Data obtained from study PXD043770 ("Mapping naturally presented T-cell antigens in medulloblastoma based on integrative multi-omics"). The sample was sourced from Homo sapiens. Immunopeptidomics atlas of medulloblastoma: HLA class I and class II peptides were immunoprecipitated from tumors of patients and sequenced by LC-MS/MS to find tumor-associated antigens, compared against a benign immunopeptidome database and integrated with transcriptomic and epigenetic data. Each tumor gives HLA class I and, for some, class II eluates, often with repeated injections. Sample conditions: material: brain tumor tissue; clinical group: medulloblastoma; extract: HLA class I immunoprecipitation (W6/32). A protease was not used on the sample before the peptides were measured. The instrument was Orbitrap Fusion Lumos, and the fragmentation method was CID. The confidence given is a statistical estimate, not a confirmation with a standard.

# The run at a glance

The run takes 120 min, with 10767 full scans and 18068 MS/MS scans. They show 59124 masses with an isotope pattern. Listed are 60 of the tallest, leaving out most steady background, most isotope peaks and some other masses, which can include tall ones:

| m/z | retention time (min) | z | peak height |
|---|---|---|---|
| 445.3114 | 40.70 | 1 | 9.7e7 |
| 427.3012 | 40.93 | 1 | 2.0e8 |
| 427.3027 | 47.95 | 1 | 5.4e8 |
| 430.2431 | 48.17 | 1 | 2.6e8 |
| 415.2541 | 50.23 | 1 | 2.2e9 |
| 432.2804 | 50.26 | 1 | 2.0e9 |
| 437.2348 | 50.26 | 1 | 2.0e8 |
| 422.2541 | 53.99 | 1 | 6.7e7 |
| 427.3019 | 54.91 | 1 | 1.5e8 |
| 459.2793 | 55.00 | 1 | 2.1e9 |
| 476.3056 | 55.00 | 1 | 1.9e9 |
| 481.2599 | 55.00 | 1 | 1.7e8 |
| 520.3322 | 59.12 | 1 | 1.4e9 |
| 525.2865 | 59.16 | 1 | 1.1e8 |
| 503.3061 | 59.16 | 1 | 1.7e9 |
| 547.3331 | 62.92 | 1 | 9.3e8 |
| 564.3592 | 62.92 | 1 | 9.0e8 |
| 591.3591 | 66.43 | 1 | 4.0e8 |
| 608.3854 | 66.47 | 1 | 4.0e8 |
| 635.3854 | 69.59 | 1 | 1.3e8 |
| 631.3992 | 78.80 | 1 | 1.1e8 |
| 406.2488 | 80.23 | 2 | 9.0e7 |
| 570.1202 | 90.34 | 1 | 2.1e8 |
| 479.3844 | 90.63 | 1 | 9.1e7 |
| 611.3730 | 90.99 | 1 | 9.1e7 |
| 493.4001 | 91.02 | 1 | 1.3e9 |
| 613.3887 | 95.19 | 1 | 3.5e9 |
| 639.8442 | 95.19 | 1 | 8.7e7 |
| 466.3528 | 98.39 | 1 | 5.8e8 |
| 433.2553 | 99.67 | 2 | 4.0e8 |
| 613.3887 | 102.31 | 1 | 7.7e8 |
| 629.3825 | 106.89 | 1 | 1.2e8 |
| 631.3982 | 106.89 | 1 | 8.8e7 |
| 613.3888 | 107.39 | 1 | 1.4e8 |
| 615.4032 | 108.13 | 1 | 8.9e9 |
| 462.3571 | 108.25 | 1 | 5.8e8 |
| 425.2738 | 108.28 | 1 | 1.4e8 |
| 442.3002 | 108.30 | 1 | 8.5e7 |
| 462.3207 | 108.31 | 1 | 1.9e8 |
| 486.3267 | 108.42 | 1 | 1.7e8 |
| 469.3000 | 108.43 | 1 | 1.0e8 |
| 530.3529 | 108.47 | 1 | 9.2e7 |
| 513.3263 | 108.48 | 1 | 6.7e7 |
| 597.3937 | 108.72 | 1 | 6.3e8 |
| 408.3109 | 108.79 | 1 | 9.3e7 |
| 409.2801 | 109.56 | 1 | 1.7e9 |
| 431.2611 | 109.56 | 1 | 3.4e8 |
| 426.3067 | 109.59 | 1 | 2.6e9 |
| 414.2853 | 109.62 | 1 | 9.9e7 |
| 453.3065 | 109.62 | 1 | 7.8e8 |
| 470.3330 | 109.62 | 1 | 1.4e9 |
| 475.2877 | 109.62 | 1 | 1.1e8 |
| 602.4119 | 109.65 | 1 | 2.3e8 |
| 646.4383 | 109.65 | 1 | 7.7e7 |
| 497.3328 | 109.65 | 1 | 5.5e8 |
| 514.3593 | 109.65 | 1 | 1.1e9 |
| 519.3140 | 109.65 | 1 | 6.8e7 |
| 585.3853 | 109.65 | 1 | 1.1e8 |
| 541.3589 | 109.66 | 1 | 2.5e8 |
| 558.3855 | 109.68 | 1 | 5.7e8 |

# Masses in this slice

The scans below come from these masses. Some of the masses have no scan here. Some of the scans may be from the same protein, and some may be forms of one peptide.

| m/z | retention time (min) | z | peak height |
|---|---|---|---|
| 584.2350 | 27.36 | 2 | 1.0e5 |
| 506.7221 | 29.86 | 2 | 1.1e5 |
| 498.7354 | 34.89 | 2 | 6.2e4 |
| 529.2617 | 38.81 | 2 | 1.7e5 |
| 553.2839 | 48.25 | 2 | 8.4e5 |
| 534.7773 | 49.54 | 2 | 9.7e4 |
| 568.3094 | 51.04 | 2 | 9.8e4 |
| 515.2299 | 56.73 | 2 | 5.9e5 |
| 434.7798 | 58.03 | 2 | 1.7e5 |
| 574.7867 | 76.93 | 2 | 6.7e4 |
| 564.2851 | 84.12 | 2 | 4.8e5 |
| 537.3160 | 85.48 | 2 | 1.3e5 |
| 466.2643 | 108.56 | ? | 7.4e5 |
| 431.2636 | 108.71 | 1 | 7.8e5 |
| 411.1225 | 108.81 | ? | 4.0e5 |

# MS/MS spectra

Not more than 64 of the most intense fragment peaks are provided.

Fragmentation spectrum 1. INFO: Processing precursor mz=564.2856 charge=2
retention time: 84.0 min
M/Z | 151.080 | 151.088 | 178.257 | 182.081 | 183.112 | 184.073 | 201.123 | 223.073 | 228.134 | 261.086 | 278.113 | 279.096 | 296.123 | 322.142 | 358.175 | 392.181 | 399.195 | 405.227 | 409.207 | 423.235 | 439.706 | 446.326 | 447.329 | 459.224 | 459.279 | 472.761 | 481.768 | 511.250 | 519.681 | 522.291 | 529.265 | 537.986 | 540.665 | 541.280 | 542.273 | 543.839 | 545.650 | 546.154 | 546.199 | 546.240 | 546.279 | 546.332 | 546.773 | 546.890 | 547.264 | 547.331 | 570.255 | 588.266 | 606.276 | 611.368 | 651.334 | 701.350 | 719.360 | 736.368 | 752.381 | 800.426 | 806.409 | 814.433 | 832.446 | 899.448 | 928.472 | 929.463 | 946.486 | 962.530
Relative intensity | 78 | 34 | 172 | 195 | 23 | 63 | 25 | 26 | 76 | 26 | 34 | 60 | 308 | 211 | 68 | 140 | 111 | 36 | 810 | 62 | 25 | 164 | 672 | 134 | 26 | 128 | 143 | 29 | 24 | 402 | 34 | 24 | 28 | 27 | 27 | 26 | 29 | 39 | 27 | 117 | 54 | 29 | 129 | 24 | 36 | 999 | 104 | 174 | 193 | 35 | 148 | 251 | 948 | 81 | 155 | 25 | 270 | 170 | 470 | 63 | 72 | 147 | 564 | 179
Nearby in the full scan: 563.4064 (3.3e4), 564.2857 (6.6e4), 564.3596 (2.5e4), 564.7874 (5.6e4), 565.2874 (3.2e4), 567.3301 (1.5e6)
Annotation:
- 182.08: y1 +Y
- 296.12: y2 +N
- 409.21: y3 +L
- 522.29: y4 +I
- 651.33: y5 +E
- 752.38: y6 +T
- 899.45: y7 +F
- 606.28: b5
- 719.36: b6 +I
- 832.45: b7 +L
- 946.49: b8 +N
- 278.11: y2-H2O
- 279.10: y2-NH3
- 392.18: y3-NH3
- 358.18: b3-H2O
- 459.22: b4-H2O
- 588.27: b5-H2O
- 701.35: b6-H2O
- 814.43: b7-H2O
- 928.47: b8-H2O
- 929.46: b8-NH3
- 201.12: a2
- 228.13: internal LN
Call: EVFTEILNY
Confidence: 99%

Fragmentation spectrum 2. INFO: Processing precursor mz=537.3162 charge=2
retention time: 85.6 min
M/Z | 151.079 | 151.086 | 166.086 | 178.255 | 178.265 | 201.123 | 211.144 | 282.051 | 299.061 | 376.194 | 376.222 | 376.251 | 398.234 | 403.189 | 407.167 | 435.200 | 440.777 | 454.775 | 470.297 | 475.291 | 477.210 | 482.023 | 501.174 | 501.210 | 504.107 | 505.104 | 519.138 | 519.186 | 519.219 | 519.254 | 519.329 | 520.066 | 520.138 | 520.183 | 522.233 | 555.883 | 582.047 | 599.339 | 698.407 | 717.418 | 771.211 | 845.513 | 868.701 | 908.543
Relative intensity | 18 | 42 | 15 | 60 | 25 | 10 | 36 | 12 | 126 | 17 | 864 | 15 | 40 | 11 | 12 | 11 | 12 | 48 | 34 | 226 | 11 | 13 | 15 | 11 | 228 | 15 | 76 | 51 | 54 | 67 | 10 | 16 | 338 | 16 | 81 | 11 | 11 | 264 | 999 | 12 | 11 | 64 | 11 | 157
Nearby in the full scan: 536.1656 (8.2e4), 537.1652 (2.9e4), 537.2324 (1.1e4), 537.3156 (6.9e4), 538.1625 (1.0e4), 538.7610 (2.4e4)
Annotation:
- 166.09: y1 +F
- 376.22: y3 +PL
- 475.29: y4 +V
- 717.42: y6 +EI
- 845.51: y7 +K
- 599.34: b5
- 698.41: b6 +V
- 398.23: b7++ +P
- 908.54: b8 +L
- 454.78: b8++
- 201.12: a2
- 211.14: internal PL
- 470.30: internal KEIV
Call: DIKEIVPLF
Confidence: 99%

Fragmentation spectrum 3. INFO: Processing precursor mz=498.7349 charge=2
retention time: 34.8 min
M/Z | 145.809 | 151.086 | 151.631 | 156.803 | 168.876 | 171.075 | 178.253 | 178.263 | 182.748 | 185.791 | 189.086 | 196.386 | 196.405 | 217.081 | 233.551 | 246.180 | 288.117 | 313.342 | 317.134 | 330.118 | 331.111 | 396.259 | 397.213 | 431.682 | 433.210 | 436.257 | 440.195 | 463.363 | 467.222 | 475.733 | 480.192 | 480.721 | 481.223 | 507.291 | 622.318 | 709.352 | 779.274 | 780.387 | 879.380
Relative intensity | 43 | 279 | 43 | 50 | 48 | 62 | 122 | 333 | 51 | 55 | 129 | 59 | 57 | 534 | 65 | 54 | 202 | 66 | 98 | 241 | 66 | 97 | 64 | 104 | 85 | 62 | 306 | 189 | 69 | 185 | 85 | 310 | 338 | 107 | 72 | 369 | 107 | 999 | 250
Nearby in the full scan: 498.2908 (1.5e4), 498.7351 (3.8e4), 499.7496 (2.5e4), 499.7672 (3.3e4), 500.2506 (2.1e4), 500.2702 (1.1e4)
Annotation:
- 246.18: y2 +KV
- 507.29: y4 +FN
- 622.32: y5 +D
- 709.35: y6 +S
- 780.39: y7 +A
- 217.08: b2 +SE
- 288.12: b3 +A
- 879.38: b8
- 440.20: b8++
- 431.68: b8-NH3++
- 189.09: a2
Call: SEASDFNKV
Confidence: 99%

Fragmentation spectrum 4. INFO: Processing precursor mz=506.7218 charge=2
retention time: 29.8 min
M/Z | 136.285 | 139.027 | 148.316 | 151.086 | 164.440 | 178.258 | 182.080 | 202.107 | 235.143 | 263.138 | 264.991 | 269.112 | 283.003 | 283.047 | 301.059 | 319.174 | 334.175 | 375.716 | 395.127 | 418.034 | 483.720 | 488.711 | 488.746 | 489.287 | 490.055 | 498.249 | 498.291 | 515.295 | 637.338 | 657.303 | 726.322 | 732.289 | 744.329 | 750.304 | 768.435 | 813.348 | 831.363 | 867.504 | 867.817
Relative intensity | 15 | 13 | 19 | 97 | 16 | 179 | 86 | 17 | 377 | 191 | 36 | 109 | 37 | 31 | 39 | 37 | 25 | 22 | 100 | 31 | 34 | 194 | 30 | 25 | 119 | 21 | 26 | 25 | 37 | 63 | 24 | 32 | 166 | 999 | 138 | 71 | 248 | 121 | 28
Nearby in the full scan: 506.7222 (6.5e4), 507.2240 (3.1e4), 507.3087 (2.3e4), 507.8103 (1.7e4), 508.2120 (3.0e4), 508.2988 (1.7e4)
Annotation:
- 182.08: y1 +Y
- 269.11: y2 +S
- 750.30: y7
- 263.14: b2 +YV
- 334.18: b3 +A
- 657.30: b6 +DHA
- 744.33: b7 +S
- 831.36: b8 +S
- 732.29: y7-H2O
- 726.32: b7-H2O
- 813.35: b8-H2O
- 235.14: a2
Call: YVADHASSY
Confidence: 99%

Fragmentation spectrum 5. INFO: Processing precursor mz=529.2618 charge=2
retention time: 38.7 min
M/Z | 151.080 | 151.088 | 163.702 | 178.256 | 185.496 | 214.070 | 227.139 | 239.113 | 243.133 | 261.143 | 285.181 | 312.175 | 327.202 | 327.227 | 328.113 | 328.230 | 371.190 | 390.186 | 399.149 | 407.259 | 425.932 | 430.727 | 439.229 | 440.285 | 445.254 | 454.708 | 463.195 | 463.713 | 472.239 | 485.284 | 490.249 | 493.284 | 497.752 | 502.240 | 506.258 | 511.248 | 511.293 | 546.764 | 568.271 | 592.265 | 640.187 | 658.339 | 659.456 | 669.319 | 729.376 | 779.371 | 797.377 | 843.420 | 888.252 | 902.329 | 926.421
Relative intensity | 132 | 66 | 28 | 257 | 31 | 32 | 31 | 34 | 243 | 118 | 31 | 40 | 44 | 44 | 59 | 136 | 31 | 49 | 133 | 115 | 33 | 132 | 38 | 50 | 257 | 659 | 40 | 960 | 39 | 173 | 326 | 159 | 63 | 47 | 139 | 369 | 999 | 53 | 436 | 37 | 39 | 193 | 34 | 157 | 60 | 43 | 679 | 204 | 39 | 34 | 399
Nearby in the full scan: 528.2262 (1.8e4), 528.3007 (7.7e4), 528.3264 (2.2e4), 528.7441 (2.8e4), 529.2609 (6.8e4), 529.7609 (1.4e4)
Annotation:
- 261.14: y2 +EL
- 490.25: y4 +TQ
- 239.11: b2 +TH
- 439.23: b4 +SL
- 568.27: b5 +E
- 669.32: b6 +T
- 797.38: b7 +Q
- 926.42: b8 +E
- 463.71: b8++
- 243.13: y2-H2O
- 371.19: y3-H2O
- 472.24: y4-H2O
- 779.37: b7-H2O
- 390.19: b7-H2O++
- 454.71: b8-H2O++
Call: THSLETQEL
Confidence: 99%

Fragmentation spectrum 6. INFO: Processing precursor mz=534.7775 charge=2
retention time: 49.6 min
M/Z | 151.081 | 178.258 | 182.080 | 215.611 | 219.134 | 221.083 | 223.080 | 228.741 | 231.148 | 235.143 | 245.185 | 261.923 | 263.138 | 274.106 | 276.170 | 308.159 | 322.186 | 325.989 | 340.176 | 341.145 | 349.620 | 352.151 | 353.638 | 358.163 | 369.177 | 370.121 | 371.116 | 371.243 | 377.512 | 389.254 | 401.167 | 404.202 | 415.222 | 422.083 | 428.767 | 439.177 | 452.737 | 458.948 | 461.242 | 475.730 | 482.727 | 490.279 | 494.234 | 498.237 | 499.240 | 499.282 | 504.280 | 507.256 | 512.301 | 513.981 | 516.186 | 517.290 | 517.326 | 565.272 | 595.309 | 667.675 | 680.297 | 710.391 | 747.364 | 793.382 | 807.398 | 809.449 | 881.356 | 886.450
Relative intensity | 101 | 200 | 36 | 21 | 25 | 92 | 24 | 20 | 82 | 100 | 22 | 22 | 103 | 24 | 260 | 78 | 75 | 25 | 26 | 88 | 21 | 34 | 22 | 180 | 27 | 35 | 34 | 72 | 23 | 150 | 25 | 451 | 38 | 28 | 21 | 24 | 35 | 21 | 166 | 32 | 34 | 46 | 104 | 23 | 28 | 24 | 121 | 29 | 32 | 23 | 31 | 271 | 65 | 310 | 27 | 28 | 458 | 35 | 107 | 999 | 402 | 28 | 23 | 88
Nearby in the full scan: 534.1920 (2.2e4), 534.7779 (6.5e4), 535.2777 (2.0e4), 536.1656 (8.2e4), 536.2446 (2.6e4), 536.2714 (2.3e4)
Annotation:
- 322.19: y2 +RF
- 494.23: y4 +GD
- 565.27: y5 +A
- 680.30: y6 +D
- 793.38: y7 +I
- 461.24: y8++ +K
- 276.17: b2 +FK
- 389.25: b3 +I
- 504.28: b4 +D
- 747.36: b7 +AGD
- 371.24: b3-H2O
- 308.16: b6-NH3++
Call: FKIDAGDRF
Confidence: 99%

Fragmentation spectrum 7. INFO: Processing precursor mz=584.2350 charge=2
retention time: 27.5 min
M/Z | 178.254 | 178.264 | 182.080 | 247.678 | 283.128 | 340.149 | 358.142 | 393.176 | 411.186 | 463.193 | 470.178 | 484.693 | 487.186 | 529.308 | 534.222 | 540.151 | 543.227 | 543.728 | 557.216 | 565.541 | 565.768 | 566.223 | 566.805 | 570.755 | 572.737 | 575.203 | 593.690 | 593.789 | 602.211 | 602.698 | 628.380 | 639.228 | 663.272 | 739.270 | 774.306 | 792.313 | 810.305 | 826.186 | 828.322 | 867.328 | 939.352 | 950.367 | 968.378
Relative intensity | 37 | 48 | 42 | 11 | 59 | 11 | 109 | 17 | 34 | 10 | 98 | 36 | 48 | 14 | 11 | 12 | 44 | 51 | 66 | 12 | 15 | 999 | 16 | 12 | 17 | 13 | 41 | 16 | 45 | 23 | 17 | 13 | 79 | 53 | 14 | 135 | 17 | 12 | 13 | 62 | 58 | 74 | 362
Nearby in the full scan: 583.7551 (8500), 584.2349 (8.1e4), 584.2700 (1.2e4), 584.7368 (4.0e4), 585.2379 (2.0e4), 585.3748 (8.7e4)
Annotation:
- 182.08: y1 +Y
- 283.13: y2 +T
- 340.15: y3 +G
- 411.19: y4 +A
- 663.27: y6 +DH
- 792.31: y7 +E
- 939.35: y8 +M(+15.99)
- 470.18: y8++
- 828.32: b7
- 393.18: y4-H2O
- 774.31: y7-H2O
- 358.14: b3-H2O
- 487.19: b4-H2O
- 602.21: b5-H2O
- 739.27: b6-H2O
- 810.31: b7-H2O
- 867.33: b8-H2O
- 968.38: b9-H2O
- 484.69: b9-H2O++
Call: EVM(+15.99)EDHAGTY
Confidence: 99%

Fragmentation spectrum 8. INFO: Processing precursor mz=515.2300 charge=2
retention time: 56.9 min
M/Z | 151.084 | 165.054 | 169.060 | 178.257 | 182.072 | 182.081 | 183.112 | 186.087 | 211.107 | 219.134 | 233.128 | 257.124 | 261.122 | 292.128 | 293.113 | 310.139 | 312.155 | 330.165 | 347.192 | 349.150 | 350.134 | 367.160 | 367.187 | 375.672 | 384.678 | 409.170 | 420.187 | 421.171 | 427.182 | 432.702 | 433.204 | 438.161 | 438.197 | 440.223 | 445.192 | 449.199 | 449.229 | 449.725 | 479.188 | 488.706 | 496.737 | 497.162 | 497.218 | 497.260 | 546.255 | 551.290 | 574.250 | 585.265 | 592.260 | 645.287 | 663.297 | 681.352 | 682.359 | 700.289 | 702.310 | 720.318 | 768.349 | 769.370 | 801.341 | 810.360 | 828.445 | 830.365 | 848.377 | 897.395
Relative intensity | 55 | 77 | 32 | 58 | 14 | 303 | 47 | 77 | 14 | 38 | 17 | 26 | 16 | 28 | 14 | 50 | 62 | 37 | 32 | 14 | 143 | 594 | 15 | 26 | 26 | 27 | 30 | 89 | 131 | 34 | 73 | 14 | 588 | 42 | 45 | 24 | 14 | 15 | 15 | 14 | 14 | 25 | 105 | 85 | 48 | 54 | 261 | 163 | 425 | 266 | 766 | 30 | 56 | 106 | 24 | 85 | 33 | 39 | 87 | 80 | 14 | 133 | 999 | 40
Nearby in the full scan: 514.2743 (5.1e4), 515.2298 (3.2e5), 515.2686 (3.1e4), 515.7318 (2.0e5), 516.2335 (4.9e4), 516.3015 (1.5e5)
Annotation:
- 182.08: y1 +Y
- 310.14: y2 +Q
- 367.16: y3 +G
- 438.20: y4 +A
- 585.27: y5 +F
- 700.29: y6 +D
- 801.34: y7 +T
- 330.17: b3 +EVT
- 445.19: b4 +D
- 592.26: b5 +F
- 663.30: b6 +A
- 720.32: b7 +G
- 848.38: b8 +Q
- 292.13: y2-H2O
- 293.11: y2-NH3
- 349.15: y3-H2O
- 350.13: y3-NH3
- 420.19: y4-H2O
- 421.17: y4-NH3
- 211.11: b2-H2O
- 312.16: b3-H2O
- 427.18: b4-H2O
- 574.25: b5-H2O
- 645.29: b6-H2O
- 702.31: b7-H2O
- 830.37: b8-H2O
- 186.09: internal GQ
- 257.12: internal AGQ
Call: EVTDFAGQY
Confidence: 99%

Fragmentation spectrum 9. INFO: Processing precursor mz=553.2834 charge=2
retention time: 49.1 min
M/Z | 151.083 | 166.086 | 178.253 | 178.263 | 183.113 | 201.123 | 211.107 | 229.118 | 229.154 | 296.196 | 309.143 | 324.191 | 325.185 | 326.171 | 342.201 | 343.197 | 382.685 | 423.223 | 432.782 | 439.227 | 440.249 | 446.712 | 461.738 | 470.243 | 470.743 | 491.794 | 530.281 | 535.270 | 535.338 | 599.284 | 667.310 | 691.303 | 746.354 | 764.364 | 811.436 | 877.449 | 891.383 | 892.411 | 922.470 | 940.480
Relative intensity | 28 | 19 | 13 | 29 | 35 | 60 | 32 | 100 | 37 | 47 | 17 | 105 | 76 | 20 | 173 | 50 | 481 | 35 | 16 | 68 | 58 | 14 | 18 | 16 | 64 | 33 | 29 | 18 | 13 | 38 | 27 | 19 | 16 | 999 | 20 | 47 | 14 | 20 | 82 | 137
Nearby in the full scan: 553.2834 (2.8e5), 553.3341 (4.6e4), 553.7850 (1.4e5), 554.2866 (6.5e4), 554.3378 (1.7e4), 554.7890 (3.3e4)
Annotation:
- 166.09: y1 +F
- 423.22: y3 +KE
- 667.31: y5 +PM(+15.99)
- 764.36: y6 +P
- 382.69: y6++
- 877.45: y7 +I
- 439.23: y7++
- 229.12: b2 +EV
- 342.20: b3 +I
- 811.44: b7
- 940.48: b8 +E
- 470.74: b8++
- 746.35: y6-H2O
- 211.11: b2-H2O
- 324.19: b3-H2O
- 922.47: b8-H2O
- 461.74: b8-H2O++
- 201.12: a2
- 470.24: internal PPM(+15.99)K
- 599.28: internal PPM(+15.99)KE
Call: EVIPPM(+15.99)KEF
Confidence: 99%

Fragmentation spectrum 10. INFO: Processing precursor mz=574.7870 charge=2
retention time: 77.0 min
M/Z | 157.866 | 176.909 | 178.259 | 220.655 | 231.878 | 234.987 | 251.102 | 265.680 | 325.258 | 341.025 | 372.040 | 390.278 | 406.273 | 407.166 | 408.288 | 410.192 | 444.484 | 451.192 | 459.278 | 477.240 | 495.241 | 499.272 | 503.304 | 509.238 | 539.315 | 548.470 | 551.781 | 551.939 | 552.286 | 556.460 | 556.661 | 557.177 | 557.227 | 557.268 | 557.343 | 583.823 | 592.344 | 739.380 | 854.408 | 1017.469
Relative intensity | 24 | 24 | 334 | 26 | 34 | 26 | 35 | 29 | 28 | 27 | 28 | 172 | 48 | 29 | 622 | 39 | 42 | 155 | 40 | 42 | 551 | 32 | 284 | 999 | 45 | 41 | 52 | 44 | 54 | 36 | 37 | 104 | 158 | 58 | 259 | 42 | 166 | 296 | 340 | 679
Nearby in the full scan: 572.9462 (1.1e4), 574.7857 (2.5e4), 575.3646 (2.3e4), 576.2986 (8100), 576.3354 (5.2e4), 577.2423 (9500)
Annotation:
- 410.19: y3 +DYI
- 557.23: y4 +M(+15.99)
- 592.34: b5
- 739.38: b6 +M(+15.99)
- 854.41: b7 +D
- 1017.47: b8 +Y
- 509.24: b8++
Call: IHIDIM(+15.99)DYI
Confidence: 99%

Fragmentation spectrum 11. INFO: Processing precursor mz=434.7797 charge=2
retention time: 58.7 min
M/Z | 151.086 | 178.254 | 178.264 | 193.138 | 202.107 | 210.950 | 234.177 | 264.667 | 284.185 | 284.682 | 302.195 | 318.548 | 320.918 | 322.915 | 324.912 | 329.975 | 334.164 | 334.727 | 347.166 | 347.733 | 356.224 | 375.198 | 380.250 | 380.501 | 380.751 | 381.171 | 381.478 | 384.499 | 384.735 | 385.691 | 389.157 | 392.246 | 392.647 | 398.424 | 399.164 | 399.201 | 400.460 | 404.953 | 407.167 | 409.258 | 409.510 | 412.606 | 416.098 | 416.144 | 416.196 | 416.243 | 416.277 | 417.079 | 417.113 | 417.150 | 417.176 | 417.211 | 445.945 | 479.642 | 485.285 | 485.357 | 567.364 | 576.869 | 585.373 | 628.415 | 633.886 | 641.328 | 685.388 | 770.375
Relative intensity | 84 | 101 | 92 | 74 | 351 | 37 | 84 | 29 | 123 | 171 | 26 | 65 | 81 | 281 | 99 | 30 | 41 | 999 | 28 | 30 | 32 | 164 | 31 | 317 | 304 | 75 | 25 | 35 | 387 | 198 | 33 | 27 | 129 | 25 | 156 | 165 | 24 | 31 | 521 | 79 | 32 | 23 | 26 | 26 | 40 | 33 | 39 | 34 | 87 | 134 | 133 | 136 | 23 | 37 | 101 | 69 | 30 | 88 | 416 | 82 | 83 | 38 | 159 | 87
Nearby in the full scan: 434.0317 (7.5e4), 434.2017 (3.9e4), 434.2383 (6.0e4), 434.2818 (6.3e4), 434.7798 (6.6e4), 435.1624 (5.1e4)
Annotation: none made
Call: unassigned

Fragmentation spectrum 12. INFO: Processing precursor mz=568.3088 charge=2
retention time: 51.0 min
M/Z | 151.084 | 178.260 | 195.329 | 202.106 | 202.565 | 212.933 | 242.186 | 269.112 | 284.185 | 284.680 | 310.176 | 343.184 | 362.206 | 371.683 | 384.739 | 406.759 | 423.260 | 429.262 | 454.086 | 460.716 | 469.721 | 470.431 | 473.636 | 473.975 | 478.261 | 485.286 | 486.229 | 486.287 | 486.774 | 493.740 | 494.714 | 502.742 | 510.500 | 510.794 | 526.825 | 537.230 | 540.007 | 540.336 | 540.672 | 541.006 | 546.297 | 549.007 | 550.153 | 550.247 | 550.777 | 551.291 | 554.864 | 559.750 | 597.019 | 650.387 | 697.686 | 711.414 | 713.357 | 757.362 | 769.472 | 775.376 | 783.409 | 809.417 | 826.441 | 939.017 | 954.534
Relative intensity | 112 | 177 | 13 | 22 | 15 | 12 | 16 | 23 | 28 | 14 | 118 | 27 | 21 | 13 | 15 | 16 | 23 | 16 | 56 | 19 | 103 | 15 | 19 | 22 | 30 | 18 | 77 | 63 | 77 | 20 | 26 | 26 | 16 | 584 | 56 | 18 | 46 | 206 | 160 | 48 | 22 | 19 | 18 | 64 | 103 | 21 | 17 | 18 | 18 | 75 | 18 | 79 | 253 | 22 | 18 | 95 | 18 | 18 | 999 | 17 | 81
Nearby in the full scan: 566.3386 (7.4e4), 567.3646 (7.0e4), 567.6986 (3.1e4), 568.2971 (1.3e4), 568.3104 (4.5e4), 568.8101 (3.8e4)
Annotation:
- 310.18: y2 +KY
- 423.26: y3 +L
- 650.39: y5 +NI
- 510.79: y8++ +VRD
- 486.23: b4
- 713.36: b6 +NI
- 826.44: b7 +L
- 954.53: b8 +K
- 809.42: b7-NH3
- 242.19: internal LK
Call: DVRDNILKY
Confidence: 99%

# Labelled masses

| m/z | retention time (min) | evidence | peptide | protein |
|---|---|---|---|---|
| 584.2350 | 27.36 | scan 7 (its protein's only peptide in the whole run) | EVM(+15.99)EDHAGTY | MAPT (rests on one peptide) |
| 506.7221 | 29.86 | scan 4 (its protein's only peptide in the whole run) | YVADHASSY | SZT2 (rests on one peptide) |
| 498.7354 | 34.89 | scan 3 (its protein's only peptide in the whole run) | SEASDFNKV | CCDC186 (rests on one peptide) |
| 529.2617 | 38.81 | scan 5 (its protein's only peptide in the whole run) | THSLETQEL | ZNF507 (rests on one peptide) |
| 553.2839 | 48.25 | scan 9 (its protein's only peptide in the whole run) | EVIPPM(+15.99)KEF | NDUFB6 (rests on one peptide) |
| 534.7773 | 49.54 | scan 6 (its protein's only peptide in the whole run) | FKIDAGDRF | PDLIM7 (rests on one peptide) |
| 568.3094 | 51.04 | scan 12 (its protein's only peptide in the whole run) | DVRDNILKY | CDH2 (or a close relative) (rests on one peptide) |
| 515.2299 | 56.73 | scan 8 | EVTDFAGQY | IARS1 |
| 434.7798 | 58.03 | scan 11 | unlabelled | - |
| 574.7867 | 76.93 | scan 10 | IHIDIM(+15.99)DYI | COPB1 |
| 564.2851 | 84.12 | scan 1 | EVFTEILNY | ZBTB38 |
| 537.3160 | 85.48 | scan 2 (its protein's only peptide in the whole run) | DIKEIVPLF | TCP11L1 (rests on one peptide) |
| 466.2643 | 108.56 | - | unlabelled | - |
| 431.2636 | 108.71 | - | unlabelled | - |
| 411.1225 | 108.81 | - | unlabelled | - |